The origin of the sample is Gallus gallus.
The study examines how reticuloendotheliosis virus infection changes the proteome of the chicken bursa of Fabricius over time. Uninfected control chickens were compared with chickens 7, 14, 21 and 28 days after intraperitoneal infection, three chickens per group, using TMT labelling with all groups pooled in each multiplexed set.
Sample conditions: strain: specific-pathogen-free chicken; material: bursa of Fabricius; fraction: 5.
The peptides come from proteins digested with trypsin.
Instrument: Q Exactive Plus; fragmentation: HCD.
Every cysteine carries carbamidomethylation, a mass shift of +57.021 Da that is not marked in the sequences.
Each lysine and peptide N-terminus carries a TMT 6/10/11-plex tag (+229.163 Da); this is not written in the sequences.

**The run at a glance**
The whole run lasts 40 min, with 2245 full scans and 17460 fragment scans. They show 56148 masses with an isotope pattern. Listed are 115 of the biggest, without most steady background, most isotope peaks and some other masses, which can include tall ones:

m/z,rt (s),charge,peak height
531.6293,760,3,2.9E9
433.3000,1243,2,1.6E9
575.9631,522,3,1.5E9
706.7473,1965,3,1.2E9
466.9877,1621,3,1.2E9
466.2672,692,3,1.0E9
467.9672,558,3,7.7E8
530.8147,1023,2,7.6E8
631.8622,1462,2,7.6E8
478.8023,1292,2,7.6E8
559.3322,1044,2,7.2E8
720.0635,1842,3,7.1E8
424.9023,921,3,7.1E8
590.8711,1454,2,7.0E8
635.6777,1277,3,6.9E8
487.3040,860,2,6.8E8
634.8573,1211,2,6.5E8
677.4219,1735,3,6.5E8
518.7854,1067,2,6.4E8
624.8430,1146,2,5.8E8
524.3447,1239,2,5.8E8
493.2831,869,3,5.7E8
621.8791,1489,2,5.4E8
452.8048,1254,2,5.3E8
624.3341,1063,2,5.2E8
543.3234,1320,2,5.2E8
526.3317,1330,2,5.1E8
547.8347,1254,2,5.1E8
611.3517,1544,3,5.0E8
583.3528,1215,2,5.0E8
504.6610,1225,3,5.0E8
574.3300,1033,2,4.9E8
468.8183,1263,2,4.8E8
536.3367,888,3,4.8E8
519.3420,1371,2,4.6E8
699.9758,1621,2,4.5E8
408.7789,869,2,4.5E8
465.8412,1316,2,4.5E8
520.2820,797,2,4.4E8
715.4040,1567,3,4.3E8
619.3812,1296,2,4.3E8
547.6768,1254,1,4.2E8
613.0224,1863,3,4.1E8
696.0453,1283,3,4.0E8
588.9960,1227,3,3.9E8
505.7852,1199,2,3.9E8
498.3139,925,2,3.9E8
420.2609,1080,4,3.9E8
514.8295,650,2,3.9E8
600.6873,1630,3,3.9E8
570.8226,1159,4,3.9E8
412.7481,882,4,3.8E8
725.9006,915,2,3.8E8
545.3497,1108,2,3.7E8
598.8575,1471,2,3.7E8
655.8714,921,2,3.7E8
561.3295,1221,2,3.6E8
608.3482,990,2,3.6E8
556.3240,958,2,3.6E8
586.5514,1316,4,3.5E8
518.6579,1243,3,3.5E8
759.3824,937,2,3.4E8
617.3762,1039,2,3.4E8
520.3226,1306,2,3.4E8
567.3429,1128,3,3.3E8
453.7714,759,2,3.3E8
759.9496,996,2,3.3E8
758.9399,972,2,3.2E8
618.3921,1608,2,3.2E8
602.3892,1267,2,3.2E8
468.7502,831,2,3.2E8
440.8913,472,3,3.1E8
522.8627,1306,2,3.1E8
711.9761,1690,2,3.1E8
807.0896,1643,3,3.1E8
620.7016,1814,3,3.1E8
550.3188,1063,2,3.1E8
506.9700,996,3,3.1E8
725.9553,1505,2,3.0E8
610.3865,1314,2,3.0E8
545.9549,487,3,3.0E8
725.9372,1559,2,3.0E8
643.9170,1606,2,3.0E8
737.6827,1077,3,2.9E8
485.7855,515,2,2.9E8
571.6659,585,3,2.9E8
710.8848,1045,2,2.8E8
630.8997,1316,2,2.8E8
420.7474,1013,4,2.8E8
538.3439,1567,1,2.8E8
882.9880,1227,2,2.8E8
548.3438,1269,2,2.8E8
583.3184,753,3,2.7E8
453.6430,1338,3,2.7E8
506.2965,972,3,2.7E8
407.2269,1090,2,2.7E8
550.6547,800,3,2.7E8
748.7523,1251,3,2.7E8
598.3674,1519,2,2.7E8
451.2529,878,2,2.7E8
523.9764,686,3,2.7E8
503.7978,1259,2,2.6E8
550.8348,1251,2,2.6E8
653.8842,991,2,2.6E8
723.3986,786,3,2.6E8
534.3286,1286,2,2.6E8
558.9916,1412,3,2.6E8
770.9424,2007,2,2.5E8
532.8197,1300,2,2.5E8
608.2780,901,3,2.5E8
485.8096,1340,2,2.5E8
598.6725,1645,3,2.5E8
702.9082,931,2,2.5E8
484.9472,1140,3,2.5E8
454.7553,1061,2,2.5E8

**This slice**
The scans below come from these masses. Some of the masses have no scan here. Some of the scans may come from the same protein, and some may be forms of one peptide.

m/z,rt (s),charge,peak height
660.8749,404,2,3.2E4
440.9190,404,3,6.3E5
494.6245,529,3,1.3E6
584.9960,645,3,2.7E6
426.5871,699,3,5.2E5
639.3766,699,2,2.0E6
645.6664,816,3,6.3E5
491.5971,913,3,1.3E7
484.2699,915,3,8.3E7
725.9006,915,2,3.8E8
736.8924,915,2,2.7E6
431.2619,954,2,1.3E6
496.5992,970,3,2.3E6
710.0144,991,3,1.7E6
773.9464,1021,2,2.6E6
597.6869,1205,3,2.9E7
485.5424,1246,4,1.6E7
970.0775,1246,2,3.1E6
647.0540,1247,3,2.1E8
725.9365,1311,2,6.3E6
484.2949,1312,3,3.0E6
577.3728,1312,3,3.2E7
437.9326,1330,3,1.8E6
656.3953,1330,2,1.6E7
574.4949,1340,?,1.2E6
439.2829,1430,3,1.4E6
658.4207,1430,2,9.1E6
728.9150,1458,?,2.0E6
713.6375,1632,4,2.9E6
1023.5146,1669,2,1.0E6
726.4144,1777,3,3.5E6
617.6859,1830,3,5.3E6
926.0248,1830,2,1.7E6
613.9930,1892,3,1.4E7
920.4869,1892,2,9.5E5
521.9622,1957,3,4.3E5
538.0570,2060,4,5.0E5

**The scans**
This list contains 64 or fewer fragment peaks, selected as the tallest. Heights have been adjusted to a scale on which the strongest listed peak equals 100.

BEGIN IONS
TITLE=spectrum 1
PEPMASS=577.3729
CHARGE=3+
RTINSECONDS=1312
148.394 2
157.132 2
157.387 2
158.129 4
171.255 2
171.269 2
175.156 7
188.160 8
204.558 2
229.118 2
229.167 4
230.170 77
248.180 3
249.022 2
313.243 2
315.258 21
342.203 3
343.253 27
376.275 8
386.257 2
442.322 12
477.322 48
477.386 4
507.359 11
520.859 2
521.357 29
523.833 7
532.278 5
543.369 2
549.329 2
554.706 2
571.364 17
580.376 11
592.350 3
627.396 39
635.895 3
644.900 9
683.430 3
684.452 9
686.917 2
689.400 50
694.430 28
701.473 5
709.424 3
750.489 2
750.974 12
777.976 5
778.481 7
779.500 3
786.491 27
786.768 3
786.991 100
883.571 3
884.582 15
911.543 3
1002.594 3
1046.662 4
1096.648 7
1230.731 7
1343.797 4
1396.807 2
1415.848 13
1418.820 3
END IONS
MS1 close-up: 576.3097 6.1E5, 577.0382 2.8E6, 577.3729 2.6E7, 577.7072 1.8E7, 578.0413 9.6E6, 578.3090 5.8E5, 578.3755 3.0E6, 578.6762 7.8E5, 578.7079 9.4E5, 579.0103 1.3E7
Peak identities: y1 (376.275), y2 (477.322), y3 (592.350), y4 (689.400), y5 (1046.662), y5++ (523.833), y6++ (580.376), y7++ (644.900), y8++ (694.430), b1 (343.253), b2 (442.322), b3 (571.364), b4 (684.452), b5++ (521.357), b7++ (627.396), y7-H2O++ (635.895), a1 (315.258), a3 (543.369), internal VE (229.118), internal VEL (342.203), internal LKPD (683.430), whole tag (230.170)
Putative peptide: IVELKPDTK
Chance of being right: 99%

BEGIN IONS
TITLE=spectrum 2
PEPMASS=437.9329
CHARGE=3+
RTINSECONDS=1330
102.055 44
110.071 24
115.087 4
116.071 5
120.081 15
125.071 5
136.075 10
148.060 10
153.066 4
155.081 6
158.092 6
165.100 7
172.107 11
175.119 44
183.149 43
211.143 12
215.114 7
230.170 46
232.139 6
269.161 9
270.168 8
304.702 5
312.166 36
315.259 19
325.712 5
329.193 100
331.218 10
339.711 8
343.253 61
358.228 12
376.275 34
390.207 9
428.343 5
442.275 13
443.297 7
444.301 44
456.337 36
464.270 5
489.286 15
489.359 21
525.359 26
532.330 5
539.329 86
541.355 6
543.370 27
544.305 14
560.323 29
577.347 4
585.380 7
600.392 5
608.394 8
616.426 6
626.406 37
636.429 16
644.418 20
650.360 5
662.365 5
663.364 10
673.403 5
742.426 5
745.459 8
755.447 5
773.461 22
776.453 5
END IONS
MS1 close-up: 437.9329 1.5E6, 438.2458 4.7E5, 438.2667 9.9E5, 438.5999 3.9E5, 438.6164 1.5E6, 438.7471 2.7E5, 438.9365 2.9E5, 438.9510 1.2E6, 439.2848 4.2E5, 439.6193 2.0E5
Peak identities: y1 (175.119), y2 (232.139), y3 (329.193), y3++ (165.100), y4 (442.275), y5 (539.329), y5++ (270.168), b1 (343.253), b2 (456.337), b3 (543.370), b4 (644.418), b5 (773.461), y1-NH3 (158.092), y2-NH3 (215.114), y3-NH3 (312.166), y6-H2O (650.360), b3-H2O (525.359), b4-H2O (626.406), b5-H2O (755.447), a1 (315.259), a2 (428.343), a4 (616.426), a5 (745.459), internal PG (155.081), internal PL-CO (183.149), internal PL (211.143), Imm-E (102.055), whole tag (230.170)
Putative peptide: IISTEPLPGR
Chance of being right: 99%

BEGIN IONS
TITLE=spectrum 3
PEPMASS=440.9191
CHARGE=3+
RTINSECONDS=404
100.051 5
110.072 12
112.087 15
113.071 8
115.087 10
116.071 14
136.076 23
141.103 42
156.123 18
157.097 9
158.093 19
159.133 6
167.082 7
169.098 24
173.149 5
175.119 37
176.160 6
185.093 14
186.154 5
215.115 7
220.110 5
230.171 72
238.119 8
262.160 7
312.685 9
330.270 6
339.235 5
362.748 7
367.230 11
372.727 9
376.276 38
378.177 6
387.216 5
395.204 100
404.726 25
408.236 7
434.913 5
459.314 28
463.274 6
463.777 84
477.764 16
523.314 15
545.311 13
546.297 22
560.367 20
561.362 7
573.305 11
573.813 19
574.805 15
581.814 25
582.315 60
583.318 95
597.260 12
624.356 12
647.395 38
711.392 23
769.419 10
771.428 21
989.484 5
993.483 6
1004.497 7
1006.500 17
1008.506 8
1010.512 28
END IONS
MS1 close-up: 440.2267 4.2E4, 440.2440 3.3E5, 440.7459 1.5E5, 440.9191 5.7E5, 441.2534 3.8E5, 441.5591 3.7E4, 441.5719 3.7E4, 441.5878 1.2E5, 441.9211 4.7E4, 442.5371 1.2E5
Peak identities: y1 (175.119), y3 (395.204), y5 (597.260), y6++ (477.764), b1 (367.230), b2++ (362.748), b4++ (463.777), b5++ (545.311), y1-NH3 (158.093), y2-NH3 (215.115), y3-NH3 (378.177), a1 (339.235), parent-H2O+++ (434.913), Imm-H (110.072), Imm-R-NH3 (112.087), Imm-Y (136.076), whole tag (230.171)
Putative peptide: HKSDYGR
Chance of being right: 99%

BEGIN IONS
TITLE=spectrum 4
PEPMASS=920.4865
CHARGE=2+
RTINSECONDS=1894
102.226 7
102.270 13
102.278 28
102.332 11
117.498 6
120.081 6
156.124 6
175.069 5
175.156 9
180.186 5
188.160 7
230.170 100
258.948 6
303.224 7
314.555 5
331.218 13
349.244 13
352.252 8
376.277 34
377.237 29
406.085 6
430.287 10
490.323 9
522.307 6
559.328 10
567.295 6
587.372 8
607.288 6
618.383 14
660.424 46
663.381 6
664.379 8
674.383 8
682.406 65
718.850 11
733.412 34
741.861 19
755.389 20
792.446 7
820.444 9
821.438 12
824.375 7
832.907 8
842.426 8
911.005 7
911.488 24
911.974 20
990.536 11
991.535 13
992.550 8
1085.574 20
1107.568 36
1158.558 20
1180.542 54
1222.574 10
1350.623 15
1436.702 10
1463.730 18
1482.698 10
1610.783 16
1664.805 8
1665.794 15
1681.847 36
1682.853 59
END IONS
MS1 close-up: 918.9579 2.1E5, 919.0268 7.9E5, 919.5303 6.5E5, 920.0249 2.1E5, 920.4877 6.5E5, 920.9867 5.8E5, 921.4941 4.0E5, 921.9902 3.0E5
Peak identities: y1 (376.277), y4 (660.424), y7 (1107.568), y8 (1222.574), y10 (1463.730), b1 (377.237), b2 (490.323), b3 (618.383), b4 (733.412), b7 (1180.542), a1 (349.244), parent-H2O++ (911.488), parent-NH3++ (911.974), Imm-F (120.081), whole tag (230.170)
Putative peptide: FLQDYFDGNLK plus a sodium ion in place of a proton (+21.982 Da), site not determined
Chance of being right: 90%

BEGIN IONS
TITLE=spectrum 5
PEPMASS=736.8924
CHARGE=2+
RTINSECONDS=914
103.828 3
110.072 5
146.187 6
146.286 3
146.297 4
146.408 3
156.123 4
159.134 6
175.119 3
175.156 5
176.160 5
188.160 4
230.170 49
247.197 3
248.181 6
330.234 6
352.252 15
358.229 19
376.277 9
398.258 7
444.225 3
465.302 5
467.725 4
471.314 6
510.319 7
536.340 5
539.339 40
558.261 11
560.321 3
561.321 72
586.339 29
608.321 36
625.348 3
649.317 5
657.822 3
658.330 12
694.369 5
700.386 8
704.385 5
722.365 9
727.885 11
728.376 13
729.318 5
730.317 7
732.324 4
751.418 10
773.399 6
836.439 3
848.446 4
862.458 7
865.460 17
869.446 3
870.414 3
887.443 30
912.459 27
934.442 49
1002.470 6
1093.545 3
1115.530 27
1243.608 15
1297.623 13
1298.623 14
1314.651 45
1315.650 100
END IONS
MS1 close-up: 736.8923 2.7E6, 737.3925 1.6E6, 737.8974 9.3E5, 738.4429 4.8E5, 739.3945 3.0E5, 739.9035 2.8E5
Peak identities: y1 (376.277), y2 (539.339), y4 (773.399), y5 (887.443), y5++ (444.225), y6 (1002.470), b1 (358.229), b2 (471.314), b3 (586.339), b4 (700.386), b6 (934.442), y5-NH3 (870.414), a1 (330.234), parent-H2O++ (727.885), parent-NH3++ (728.376), whole tag (230.170)
Putative peptide: QIDNPDYK plus a sodium ion in place of a proton (+21.982 Da), site not determined
Chance of being right: 90%

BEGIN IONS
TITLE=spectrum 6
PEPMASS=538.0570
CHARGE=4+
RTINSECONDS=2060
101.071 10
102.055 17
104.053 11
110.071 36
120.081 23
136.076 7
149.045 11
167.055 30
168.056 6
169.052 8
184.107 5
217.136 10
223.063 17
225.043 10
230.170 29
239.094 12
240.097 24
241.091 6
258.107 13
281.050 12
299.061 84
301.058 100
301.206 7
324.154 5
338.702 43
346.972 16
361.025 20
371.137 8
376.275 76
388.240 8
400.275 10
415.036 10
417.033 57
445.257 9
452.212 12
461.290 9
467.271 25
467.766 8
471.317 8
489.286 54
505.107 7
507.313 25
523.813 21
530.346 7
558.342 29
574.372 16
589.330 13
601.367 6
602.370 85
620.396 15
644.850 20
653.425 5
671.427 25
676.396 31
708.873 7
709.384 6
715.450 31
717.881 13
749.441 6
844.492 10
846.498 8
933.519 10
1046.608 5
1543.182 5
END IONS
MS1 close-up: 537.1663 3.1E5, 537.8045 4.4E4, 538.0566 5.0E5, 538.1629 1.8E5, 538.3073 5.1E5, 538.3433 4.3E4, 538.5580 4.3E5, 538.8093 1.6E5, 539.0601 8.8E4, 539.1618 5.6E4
Peak identities: y1 (376.275), y3 (676.396), y3++ (338.702), y5 (846.498), y6 (933.519), y6++ (467.271), y7 (1046.608), y7++ (523.813), y8++ (589.330), y10++ (717.881), b2 (388.240), b3 (489.286), b4 (602.370), b5 (715.450), b6 (844.492), y9-NH3++ (644.850), y10-H2O++ (708.873), a3 (461.290), a4 (574.372), internal EQ-H2O (240.097), internal EQ (258.107), Imm-Q (101.071), Imm-E (102.055), Imm-M (104.053), Imm-H (110.071), Imm-Y (136.076), whole tag (230.170)
Putative peptide: GTTLIEQMLSGLHYK
Chance of being right: 99%

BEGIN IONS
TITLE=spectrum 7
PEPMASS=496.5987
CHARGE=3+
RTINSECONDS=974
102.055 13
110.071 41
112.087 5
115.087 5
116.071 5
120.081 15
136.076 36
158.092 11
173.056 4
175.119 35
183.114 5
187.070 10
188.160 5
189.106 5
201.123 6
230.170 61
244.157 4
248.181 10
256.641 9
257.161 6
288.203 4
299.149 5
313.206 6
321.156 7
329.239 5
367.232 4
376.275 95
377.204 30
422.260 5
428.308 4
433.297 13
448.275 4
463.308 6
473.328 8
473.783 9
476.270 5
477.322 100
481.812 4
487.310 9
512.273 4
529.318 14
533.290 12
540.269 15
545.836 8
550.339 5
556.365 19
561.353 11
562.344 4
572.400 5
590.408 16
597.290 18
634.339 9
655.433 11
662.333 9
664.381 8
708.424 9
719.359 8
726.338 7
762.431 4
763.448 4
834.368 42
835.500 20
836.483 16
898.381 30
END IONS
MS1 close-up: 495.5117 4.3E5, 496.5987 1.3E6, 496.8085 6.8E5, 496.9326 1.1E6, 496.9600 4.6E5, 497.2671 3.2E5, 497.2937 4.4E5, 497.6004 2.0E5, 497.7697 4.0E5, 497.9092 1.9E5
Peak identities: y1 (376.275), y2 (477.322), y3 (590.408), b1 (377.204), b2 (540.269), b3 (597.290), b4 (726.338), b6 (898.381), y3-H2O (572.400), b2-CH4SO (476.270), b3-CH4SO (533.290), b4-CH4SO (662.333), b5-CH4SO (719.359), a2 (512.273), Imm-E (102.055), Imm-Y (136.076), whole tag (230.170)
Putative peptide: M[+15.9949]YGEGDLTK
Chance of being right: 99%

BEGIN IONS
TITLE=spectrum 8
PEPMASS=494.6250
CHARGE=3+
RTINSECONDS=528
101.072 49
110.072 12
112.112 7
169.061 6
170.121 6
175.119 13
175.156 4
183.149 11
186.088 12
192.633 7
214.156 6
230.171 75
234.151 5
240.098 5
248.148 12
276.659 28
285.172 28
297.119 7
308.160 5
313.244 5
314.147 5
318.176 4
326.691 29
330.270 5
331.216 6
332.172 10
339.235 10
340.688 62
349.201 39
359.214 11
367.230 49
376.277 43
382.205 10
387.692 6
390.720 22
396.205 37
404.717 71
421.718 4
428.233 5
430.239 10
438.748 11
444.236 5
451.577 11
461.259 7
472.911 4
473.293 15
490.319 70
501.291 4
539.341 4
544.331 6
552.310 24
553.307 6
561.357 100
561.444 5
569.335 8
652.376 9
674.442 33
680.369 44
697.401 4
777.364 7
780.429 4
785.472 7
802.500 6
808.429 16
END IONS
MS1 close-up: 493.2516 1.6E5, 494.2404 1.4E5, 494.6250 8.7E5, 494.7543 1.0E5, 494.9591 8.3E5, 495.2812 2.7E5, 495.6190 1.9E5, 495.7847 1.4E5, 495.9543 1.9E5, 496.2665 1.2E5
Peak identities: y1 (376.277), y2 (490.319), y3 (561.357), y4 (674.442), y5 (802.500), b1 (367.230), b2++ (248.148), b3 (552.310), b3++ (276.659), b4 (680.369), b4++ (340.688), b5 (808.429), b5++ (404.717), b6++ (461.259), y2-NH3 (473.293), y3-NH3 (544.331), y5-NH3 (785.472), b4-NH3++ (332.172), b5-NH3++ (396.205), a1 (339.235), a4 (652.376), a5 (780.429), internal QG (186.088), internal QGQ (314.147), Imm-Q (101.072), Imm-H (110.072), whole tag (230.171)
Putative peptide: HQGQQLANK
Chance of being right: 99%

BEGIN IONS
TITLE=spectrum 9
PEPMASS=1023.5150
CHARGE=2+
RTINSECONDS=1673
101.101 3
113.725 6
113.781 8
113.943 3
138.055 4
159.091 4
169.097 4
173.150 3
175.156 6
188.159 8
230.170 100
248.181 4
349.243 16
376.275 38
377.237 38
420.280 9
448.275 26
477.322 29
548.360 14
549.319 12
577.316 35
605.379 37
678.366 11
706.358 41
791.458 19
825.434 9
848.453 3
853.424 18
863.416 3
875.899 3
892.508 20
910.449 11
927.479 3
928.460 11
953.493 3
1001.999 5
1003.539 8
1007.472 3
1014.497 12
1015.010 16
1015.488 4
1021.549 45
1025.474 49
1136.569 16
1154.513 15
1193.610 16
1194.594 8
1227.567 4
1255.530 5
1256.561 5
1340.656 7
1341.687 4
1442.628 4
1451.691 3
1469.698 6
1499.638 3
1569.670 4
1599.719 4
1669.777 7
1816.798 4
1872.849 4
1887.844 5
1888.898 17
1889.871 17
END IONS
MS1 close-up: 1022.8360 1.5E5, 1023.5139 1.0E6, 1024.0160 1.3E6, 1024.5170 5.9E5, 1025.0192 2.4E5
Peak identities: y1 (376.275), y2 (477.322), y3 (548.360), y4 (605.379), y5 (791.458), y6 (892.508), y7 (1021.549), y8 (1136.569), y10 (1340.656), y11 (1469.698), y13 (1669.777), b1 (377.237), b2 (448.275), b3 (577.316), b4 (706.358), b5 (853.424), b6 (910.449), b7 (1025.474), b8 (1154.513), y7-H2O (1003.539), y11-H2O (1451.691), b7-H2O (1007.472), a1 (349.243), a2 (420.280), a3 (549.319), a4 (678.366), a5 (825.434), parent-H2O++ (1014.497), parent-NH3++ (1015.010), Imm-W (159.091), whole tag (230.170)
Putative peptide: FAEEFGN[+0.9840]ETWGATK
Chance of being right: 99%

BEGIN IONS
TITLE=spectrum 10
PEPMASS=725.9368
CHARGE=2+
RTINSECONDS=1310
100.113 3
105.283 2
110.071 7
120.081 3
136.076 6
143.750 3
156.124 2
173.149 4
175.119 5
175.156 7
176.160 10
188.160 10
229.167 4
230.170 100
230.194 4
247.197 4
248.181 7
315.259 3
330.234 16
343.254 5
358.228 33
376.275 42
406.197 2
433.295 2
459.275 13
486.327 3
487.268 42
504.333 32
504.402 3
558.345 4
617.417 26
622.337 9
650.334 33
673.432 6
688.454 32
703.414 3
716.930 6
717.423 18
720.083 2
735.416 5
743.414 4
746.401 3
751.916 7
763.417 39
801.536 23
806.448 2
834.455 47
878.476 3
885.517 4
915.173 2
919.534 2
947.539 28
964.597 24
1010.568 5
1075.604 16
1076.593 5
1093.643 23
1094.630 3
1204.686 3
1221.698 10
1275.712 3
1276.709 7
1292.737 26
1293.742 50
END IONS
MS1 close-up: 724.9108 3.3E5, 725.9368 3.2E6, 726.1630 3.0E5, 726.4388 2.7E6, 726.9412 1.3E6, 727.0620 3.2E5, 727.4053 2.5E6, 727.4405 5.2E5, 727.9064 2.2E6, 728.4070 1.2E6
Peak identities: y1 (376.275), y2 (504.333), y3 (617.417), y4 (688.454), y5 (801.536), y6 (964.597), y7 (1093.643), b1 (358.228), b2 (487.268), b3 (650.334), b4 (763.417), b5 (834.455), b6 (947.539), b7 (1075.604), y2-H2O (486.327), a1 (330.234), a2 (459.275), a3 (622.337), parent-H2O++ (716.930), parent-NH3++ (717.423), internal EYL (406.197), Imm-Y (136.076), whole tag (230.170)
Putative peptide: QEYLALQK
Chance of being right: 99%

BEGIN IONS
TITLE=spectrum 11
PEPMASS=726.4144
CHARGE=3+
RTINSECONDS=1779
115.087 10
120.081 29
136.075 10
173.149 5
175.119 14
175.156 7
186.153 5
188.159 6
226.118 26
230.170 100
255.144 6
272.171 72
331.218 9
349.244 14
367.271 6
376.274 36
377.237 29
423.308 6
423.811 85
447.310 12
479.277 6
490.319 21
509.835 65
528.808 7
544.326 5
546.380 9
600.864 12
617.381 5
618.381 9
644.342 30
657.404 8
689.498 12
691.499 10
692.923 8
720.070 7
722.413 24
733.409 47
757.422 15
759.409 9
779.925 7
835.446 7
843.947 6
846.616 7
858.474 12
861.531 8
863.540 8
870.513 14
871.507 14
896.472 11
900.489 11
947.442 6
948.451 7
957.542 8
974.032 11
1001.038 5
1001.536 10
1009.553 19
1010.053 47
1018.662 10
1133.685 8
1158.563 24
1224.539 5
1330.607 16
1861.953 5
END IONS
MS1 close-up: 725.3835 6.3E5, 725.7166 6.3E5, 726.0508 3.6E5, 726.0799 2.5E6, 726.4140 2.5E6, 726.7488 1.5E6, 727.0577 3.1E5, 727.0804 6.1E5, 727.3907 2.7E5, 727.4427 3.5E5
Peak identities: y1 (376.274), y2++ (367.271), y3 (846.616), y3++ (423.811), y5 (1018.662), y5++ (509.835), y6 (1133.685), y8++ (722.413), y9++ (779.925), y10++ (843.947), y11++ (900.489), b1 (377.237), b2 (490.319), b3 (618.381), b4 (733.409), b5 (896.472), b7 (1158.563), b9 (1330.607), y10-NH3++ (835.446), a1 (349.244), parent-H2O+++ (720.070), Imm-F (120.081), Imm-Y (136.075), whole tag (230.170)
Putative peptide: FLQDYFDGN[+0.9840]LKK at M+1
Chance of being right: 90%

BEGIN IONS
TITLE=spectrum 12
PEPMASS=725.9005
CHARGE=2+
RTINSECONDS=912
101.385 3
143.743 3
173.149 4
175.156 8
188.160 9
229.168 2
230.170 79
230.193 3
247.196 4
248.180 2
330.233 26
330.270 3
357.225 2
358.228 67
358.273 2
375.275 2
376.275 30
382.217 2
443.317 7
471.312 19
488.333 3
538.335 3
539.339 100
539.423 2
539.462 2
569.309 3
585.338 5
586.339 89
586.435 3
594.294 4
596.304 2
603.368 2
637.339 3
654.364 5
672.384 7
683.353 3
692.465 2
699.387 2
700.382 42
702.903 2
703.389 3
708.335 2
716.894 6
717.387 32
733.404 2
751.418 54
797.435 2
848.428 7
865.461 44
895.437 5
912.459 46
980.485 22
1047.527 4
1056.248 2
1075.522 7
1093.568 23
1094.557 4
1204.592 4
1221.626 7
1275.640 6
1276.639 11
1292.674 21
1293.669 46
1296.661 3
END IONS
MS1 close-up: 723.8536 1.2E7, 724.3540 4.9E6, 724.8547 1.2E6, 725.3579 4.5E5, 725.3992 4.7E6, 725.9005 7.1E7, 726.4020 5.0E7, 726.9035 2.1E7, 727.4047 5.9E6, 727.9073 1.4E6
Compared with scan 5, the neutral mass is about 21.98 Da lighter. The peaks in common include that scan's b1, b2, b3, b4, y1 and y2. Moved by the same mass: scan 5's b6 to 912.459, y4 to 751.418, y5 to 865.461, y6 to 980.485.
Peak identities: y1 (376.275), y2 (539.339), y3 (654.364), y4 (751.418), y5 (865.461), y6 (980.485), y7 (1093.568), b1 (358.228), b2 (471.312), b3 (586.339), b4 (700.382), b5 (797.435), b6 (912.459), b7 (1075.522), y3-NH3 (637.339), y4-H2O (733.404), y5-NH3 (848.428), b3-NH3 (569.309), b4-NH3 (683.353), b6-NH3 (895.437), a1 (330.233), a2 (443.317), a4 (672.384), a7 (1047.527), parent-H2O++ (716.894), parent-NH3++ (717.387), whole tag (230.170)
Putative peptide: QIDNPDYK
Chance of being right: 99%

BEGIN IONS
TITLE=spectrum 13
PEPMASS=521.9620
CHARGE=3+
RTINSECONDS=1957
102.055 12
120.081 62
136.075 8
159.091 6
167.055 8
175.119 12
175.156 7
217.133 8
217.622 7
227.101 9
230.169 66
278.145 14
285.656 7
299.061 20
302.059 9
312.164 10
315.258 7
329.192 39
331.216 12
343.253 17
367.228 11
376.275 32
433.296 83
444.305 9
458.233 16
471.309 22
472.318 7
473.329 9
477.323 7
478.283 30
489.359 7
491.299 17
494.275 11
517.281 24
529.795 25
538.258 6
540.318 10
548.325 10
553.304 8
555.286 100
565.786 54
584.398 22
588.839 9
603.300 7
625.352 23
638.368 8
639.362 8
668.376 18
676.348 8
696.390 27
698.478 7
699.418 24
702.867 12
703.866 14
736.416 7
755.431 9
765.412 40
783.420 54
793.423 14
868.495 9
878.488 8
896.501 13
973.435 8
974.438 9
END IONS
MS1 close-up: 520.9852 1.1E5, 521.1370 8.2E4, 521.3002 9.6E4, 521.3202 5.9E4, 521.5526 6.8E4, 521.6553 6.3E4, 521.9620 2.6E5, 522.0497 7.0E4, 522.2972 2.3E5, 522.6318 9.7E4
Peak identities: y1 (175.119), y3 (329.192), y4 (458.233), y5 (555.286), y5++ (278.145), y6 (668.376), y8 (868.495), b1 (331.216), b2 (478.283), b3 (625.352), b4 (696.390), b5 (783.420), b6 (896.501), y3-NH3 (312.164), y5-NH3 (538.258), b5-H2O (765.412), b6-H2O (878.488), a5 (755.431), internal PE (227.101), Imm-E (102.055), Imm-F (120.081), whole tag (230.169)
Putative peptide: TFFASLLPEGPR
Chance of being right: 99%

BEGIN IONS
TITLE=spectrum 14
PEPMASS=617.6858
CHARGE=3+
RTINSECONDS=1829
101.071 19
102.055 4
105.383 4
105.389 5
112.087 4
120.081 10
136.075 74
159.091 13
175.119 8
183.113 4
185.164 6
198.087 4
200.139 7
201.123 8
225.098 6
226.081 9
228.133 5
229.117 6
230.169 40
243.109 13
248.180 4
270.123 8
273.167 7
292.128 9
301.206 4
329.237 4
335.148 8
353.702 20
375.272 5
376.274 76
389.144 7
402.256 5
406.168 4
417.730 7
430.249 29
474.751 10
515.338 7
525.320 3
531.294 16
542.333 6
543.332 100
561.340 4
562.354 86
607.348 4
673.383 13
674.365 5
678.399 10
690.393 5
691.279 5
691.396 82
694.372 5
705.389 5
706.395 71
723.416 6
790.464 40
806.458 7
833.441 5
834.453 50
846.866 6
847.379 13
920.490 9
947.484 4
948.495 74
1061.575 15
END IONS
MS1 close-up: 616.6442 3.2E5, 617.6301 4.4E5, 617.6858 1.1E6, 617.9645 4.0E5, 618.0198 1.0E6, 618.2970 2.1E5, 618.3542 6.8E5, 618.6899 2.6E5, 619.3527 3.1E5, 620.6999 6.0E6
Peak identities: y1 (376.274), y2 (562.354), y3 (691.396), y4 (790.464), b1 (301.206), b2 (430.249), b3 (543.332), b4 (706.395), b5 (834.453), b6 (948.495), b7 (1061.575), y2-NH3++ (273.167), y3-H2O (673.383), y3-NH3 (674.365), b3-H2O (525.320), a2 (402.256), a3 (515.338), a4 (678.399), a5 (806.458), internal NL-CO (200.139), internal VE-CO (201.123), internal NL (228.133), internal VE (229.117), internal QN (243.109), internal YQ (292.128), internal YQN (406.168), Imm-Q (101.071), Imm-E (102.055), Imm-Y (136.075), Imm-W (159.091), whole tag (230.169)
Putative peptide: AELYQNLVEWK
Chance of being right: 99%

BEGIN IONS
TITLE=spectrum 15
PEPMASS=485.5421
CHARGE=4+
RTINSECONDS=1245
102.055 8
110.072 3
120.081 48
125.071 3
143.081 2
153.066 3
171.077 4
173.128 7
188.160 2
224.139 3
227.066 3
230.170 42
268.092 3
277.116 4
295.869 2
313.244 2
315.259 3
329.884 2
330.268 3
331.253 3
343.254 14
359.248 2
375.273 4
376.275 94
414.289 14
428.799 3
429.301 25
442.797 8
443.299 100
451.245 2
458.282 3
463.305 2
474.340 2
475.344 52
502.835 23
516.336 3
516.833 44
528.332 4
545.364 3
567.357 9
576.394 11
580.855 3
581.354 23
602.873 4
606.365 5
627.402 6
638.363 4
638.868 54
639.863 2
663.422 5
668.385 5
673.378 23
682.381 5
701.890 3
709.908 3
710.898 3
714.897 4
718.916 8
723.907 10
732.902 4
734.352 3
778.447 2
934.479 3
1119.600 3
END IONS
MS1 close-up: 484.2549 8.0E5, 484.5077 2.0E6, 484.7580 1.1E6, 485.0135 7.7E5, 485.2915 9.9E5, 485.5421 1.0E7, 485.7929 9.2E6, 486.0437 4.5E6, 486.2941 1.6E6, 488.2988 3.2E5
Peak identities: y1 (376.275), y2 (475.344), y3 (576.394), y4 (663.422), y5 (778.447), b1 (343.254), b2 (414.289), b3 (528.332), b4++ (443.299), b5++ (516.833), b6++ (581.354), b7++ (638.868), b8++ (682.381), b9++ (732.902), y1-NH3 (359.248), b8-H2O++ (673.378), b9-H2O++ (723.907), a1 (315.259), internal FE (277.116), Imm-E (102.055), Imm-F (120.081), whole tag (230.170)
Putative peptide: LANKFEDSTVK
Chance of being right: 99%

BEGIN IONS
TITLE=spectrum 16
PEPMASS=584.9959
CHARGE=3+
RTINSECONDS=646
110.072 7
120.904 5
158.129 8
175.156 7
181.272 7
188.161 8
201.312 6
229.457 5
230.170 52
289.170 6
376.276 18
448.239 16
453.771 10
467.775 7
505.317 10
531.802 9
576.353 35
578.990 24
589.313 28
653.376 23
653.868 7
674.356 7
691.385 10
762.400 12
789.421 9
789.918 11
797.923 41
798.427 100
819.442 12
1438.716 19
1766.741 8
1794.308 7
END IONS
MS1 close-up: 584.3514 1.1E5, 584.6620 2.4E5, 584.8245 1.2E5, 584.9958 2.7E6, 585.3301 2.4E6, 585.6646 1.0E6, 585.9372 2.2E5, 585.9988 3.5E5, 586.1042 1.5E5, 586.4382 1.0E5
Peak identities: y1 (376.276), y2 (505.317), y3 (576.353), y4 (691.385), y5 (819.442), y7++ (653.376), b1 (448.239), b3++ (467.775), b4++ (531.802), b5++ (589.313), y4-NH3 (674.356), parent-H2O+++ (578.990), whole tag (230.170)
Putative peptide: W[+31.9898]KEQDAEK
Chance of being right: 90%

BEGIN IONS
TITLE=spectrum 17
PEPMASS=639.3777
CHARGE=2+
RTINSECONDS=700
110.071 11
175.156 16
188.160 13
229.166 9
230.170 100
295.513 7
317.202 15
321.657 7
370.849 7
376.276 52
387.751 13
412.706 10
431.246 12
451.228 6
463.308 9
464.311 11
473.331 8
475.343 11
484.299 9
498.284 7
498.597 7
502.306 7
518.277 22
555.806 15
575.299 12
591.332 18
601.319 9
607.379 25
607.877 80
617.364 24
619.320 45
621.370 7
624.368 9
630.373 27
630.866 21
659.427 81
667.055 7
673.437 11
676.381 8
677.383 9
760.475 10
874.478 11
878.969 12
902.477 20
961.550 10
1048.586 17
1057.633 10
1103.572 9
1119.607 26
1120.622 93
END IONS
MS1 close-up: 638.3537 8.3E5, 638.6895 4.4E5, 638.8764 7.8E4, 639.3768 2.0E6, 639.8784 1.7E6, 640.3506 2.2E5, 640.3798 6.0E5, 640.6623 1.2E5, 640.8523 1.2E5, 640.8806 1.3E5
Peak identities: y1 (376.276), y2 (475.343), y4 (659.427), y5 (760.475), y7 (961.550), b1 (317.202), b2 (431.246), b3 (518.277), b4 (619.320), b7 (902.477), b4-H2O (601.319), a4 (591.332), a7 (874.478), parent-H2O++ (630.373), parent-NH3++ (630.866), whole tag (230.170)
Putative peptide: SNSTPSVK
Chance of being right: 85%

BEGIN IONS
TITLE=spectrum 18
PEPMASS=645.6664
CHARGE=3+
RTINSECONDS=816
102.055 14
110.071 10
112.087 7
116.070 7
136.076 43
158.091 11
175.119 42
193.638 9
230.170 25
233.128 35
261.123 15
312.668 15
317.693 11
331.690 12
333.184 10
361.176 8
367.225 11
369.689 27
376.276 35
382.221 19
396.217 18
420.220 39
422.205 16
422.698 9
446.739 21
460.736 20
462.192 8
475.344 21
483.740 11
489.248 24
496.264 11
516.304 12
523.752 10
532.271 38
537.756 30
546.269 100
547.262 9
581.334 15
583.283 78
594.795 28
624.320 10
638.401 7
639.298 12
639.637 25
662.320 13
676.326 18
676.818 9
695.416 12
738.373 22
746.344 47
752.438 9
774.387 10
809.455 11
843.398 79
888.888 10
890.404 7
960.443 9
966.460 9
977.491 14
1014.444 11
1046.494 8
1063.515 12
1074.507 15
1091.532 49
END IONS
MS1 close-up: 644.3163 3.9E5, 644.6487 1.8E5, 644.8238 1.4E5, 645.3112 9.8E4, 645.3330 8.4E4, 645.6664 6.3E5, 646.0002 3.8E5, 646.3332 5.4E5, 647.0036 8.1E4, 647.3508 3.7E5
Peak identities: y1 (376.276), y2 (475.344), y3 (638.401), y4 (695.416), y5 (752.438), y6 (809.455), b1 (367.225), b2 (496.264), b3 (624.320), b3++ (312.668), b4 (738.373), b4++ (369.689), b6 (966.460), b6++ (483.740), b4-NH3++ (361.176), Imm-E (102.055), Imm-H (110.071), Imm-Y (136.076)
Putative peptide: HEQNIDCGGGYVK
Chance of being right: 99%

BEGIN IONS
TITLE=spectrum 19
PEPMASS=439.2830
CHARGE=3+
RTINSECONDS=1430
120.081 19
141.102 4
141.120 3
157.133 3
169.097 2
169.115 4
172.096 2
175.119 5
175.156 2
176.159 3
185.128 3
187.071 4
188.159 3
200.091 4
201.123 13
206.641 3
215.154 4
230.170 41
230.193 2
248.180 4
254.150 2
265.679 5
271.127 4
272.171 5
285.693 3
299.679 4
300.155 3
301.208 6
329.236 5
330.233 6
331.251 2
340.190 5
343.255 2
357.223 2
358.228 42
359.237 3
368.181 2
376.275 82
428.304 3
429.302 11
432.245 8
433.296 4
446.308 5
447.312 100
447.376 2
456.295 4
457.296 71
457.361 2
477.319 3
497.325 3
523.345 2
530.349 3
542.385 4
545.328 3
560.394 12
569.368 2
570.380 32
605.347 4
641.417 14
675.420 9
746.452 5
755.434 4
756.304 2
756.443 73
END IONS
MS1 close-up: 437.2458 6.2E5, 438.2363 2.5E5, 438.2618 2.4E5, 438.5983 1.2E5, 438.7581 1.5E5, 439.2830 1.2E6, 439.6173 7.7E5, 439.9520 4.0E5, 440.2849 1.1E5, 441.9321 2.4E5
Peak identities: y1 (376.275), y2 (447.312), y3 (560.394), y4 (675.420), y5 (746.452), b1 (358.228), b2 (457.296), b3 (570.380), b4 (641.417), b5 (756.443), a1 (330.233), a2 (429.302), a3 (542.385), internal LA-CO (157.133), internal LA (185.128), internal AD (187.071), internal LAD (300.155), whole tag (230.170)
Putative peptide: QVLADIAK
Chance of being right: 99%

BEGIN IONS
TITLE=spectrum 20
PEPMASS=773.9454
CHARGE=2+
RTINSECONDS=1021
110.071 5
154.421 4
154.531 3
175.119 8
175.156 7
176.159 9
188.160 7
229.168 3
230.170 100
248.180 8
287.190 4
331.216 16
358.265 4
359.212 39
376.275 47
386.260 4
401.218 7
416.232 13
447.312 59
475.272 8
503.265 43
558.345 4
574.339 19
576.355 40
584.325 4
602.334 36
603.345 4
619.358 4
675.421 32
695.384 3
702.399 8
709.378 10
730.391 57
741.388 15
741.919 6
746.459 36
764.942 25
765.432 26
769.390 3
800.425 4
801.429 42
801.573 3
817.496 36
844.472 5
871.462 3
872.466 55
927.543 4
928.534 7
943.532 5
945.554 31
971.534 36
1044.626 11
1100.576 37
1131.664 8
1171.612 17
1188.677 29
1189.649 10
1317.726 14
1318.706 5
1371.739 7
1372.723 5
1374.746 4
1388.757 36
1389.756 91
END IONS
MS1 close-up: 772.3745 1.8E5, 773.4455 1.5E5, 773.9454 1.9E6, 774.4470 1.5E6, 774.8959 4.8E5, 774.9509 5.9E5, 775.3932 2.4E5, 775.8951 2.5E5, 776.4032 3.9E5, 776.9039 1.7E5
Peak identities: y1 (376.275), y2 (447.312), y3 (576.355), y4 (675.421), y5 (746.459), y6 (817.496), y7 (945.554), y8 (1044.626), y9 (1131.664), y10 (1188.677), b1 (359.212), b2 (416.232), b3 (503.265), b4 (602.334), b5 (730.391), b6 (801.429), b7 (872.466), b8 (971.534), b9 (1100.576), b10 (1171.612), y1-H2O (358.265), y3-H2O (558.345), y7-H2O (927.543), y7-NH3 (928.534), b4-H2O (584.325), a1 (331.216), a3 (475.272), a4 (574.339), a5 (702.399), a7 (844.472), a8 (943.532), parent-H2O++ (764.942), parent-NH3++ (765.432), whole tag (230.170)
Putative peptide: EGSVQAAVEAK
Chance of being right: 99%

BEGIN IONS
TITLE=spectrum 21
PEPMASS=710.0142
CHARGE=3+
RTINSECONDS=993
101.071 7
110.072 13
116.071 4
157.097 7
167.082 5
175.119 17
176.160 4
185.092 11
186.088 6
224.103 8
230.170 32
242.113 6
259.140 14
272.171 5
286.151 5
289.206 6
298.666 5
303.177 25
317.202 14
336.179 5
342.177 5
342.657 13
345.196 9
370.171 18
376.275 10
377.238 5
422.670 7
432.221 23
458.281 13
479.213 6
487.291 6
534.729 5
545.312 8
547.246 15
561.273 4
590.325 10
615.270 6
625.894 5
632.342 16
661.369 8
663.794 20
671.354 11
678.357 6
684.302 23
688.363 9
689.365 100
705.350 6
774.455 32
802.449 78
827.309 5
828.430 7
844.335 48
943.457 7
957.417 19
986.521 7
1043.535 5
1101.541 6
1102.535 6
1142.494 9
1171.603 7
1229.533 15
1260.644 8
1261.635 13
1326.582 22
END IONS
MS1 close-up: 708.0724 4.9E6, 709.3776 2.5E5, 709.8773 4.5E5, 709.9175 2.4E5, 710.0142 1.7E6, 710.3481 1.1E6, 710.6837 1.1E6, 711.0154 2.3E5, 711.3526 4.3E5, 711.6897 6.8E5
Peak identities: y1 (175.119), y2 (303.177), y3 (432.221), y4 (547.246), y5 (684.302), y5++ (342.657), y6 (844.335), y6++ (422.670), y7 (957.417), y7++ (479.213), y9 (1142.494), y10 (1229.533), y10++ (615.270), y11 (1326.582), y11++ (663.794), b1 (345.196), b2 (458.281), b3 (545.312), b4 (632.342), b5 (689.365), b6 (802.449), b8 (986.521), b10 (1171.603), y2-NH3 (286.151), y6-NH3 (827.309), y8-NH3++ (534.729), b5-H2O (671.354), a1 (317.202), a5 (661.369), a6 (774.455), internal PS-CO (157.097), internal PS-H2O (167.082), internal PS (185.092), internal GQ (186.088), internal PSG-H2O (224.103), internal PSG (242.113), internal PSGQ (370.171), Imm-Q (101.071), Imm-H (110.072), whole tag (230.170)
Putative peptide: DLSSGLPSGQICHDEQR
Chance of being right: 99%

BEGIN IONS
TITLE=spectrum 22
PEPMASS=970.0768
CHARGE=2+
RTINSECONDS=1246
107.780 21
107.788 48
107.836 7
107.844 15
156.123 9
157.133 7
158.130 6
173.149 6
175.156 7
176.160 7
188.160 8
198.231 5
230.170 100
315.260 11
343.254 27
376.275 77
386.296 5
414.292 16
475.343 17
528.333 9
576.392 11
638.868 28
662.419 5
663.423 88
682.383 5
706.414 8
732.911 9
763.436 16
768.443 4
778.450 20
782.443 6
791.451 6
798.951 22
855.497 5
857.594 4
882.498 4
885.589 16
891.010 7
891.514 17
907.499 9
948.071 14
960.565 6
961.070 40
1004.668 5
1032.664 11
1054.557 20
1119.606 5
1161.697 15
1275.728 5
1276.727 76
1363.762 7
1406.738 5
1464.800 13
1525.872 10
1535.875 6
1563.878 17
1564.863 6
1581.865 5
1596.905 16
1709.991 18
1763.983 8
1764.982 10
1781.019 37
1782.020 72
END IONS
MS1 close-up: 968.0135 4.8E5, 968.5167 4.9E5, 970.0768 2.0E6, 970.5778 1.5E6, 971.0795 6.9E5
The same neutral mass as scan 15, in a different charge state and at about the same time. The peaks in common include scan 15's b7++, b8++, b9++, y1, y2, y3, y4 and y5.
Peak identities: y1 (376.275), y2 (475.343), y3 (576.392), y4 (663.423), y5 (778.450), y6 (907.499), y7 (1054.557), y8++ (706.414), y9 (1525.872), y9++ (763.436), y10 (1596.905), y10++ (798.951), b1 (343.254), b2 (414.292), b3 (528.333), b4 (885.589), b5 (1032.664), b6 (1161.697), b7 (1276.727), b7++ (638.868), b8 (1363.762), b8++ (682.383), b9 (1464.800), b9++ (732.911), b10 (1563.878), b10++ (782.443), a1 (315.260), a2 (386.296), a4 (857.594), a5 (1004.668), a10 (1535.875), parent-H2O++ (961.070), whole tag (230.170)
Putative peptide: LANKFEDSTVK
Chance of being right: 99%

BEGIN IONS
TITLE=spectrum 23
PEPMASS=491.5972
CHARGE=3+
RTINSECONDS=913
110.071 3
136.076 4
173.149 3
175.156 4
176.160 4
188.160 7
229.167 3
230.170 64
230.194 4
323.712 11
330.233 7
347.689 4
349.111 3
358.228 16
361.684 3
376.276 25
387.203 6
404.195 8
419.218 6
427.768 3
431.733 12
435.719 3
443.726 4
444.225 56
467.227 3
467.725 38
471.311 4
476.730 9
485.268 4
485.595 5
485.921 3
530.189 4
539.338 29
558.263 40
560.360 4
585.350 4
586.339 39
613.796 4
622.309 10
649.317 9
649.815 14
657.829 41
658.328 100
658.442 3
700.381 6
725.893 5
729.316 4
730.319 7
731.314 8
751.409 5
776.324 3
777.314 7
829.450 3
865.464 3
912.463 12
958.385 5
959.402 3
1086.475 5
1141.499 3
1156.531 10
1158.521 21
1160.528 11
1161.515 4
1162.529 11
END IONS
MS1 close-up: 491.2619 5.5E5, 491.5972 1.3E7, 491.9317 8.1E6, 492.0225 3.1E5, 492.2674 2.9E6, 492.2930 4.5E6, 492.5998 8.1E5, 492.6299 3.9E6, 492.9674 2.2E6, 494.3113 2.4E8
The same neutral mass as scan 5, at another charge and at about the same time. Shared peaks include scan 5's b1, b2, b3, b4, y1, y2 and y5++.
Peak identities: y1 (376.276), y2 (539.338), y4++ (387.203), y5++ (444.225), b1 (358.228), b2 (471.311), b3 (586.339), b4 (700.381), a1 (330.233), parent-H2O+++ (485.595), parent-NH3+++ (485.921), internal NPD[+21.9819] (349.111), Imm-Y (136.076), whole tag (230.170)
Putative peptide: QIDNPDYK, carrying a sodium ion in place of a proton (+21.982 Da) at an undetermined site
Chance of being right: 90%

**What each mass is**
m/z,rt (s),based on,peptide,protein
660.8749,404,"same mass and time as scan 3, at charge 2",HKSDYGR,Calreticulin (Q6EE32)
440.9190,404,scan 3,HKSDYGR,Calreticulin (Q6EE32)
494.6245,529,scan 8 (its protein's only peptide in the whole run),HQGQQLANK,ARHGAP5 (rests on one peptide)
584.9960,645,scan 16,W[+31.9898]KEQDAEK,Poly [ADP-ribose] polymerase (A0A8V0ZUP5)
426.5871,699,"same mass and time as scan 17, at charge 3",SNSTPSVK,Poly [ADP-ribose] polymerase (A0A8V0ZUP5)
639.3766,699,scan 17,SNSTPSVK,Poly [ADP-ribose] polymerase (A0A8V0ZUP5)
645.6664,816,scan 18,HEQNIDCGGGYVK,Calreticulin (Q6EE32)
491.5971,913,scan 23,"QIDNPDYK plus a sodium ion in place of a proton (+21.982 Da), site not determined",Calreticulin (Q6EE32)
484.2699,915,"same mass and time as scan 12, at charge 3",QIDNPDYK,Calreticulin (Q6EE32)
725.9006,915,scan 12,QIDNPDYK,Calreticulin (Q6EE32)
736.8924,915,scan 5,"QIDNPDYK and a sodium ion in place of a proton (+21.982 Da), position not fixed by the fragments",Calreticulin (Q6EE32)
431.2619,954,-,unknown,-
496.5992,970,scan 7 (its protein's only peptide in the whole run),M[+15.9949]YGEGDLTK,ATP5J (rests on one peptide)
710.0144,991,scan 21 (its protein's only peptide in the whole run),DLSSGLPSGQICHDEQR,NCKIPSD (rests on one peptide)
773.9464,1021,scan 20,EGSVQAAVEAK,LARP7
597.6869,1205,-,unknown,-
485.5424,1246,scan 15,LANKFEDSTVK,PDIA3
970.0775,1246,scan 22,LANKFEDSTVK,PDIA3
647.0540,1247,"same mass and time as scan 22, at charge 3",LANKFEDSTVK,PDIA3
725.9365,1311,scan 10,QEYLALQK,LARP7
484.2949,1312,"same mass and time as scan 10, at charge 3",QEYLALQK,LARP7
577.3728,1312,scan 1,IVELKPDTK,Poly [ADP-ribose] polymerase (A0A8V0ZUP5)
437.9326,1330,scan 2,IISTEPLPGR,LARP7
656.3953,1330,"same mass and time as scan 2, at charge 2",IISTEPLPGR,LARP7
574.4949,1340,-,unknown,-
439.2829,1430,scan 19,QVLADIAK,LARP7
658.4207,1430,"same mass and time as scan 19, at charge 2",QVLADIAK,LARP7
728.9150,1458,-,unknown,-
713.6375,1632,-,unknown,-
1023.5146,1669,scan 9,FAEEFGN[+0.9840]ETWGATK,Calreticulin (Q6EE32)
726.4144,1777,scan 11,FLQDYFDGN[+0.9840]LKK at M+1,PDIA3
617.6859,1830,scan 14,AELYQNLVEWK,Poly [ADP-ribose] polymerase (A0A8V0ZUP5)
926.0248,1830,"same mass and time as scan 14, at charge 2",AELYQNLVEWK,Poly [ADP-ribose] polymerase (A0A8V0ZUP5)
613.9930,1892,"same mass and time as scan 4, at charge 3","FLQDYFDGNLK and a sodium ion in place of a proton (+21.982 Da), position not fixed by the fragments",PDIA3
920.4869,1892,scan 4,FLQDYFDGNLK with a sodium ion in place of a proton (+21.982 Da); the site is not settled,PDIA3
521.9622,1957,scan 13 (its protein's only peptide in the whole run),TFFASLLPEGPR,HERPUD1 (rests on one peptide)
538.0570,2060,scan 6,GTTLIEQMLSGLHYK,Poly [ADP-ribose] polymerase (A0A8V0ZUP5)

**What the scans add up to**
- Scans 1, 6, 14, 16 and 17: 5 peptides of Poly [ADP-ribose] polymerase (A0A8V0ZUP5). These scans cover residues 812-826, 972-979, 1443-1450, 1612-1622 and 1707-1715 of its 1891 residues.
- Scans 2, 10, 19 and 20: 4 peptides of La-related protein 7 (LARP7, A0A8V0XBH7). These scans cover residues 87-94, 290-300, 453-460 and 524-533 of its 650 residues.
- Scans 3, 5, 9, 12, 18 and 23: 4 peptides of Calreticulin (Q6EE32). These scans cover residues 44-50, 101-113, 281-288 and 340-353 of its 404 residues.
- Scans 4, 11, 15 and 22: 3 peptides of Protein disulfide-isomerase A3 (PDIA3, Q8JG64). These scans cover residues 209-219 and 350-361 of its 505 residues.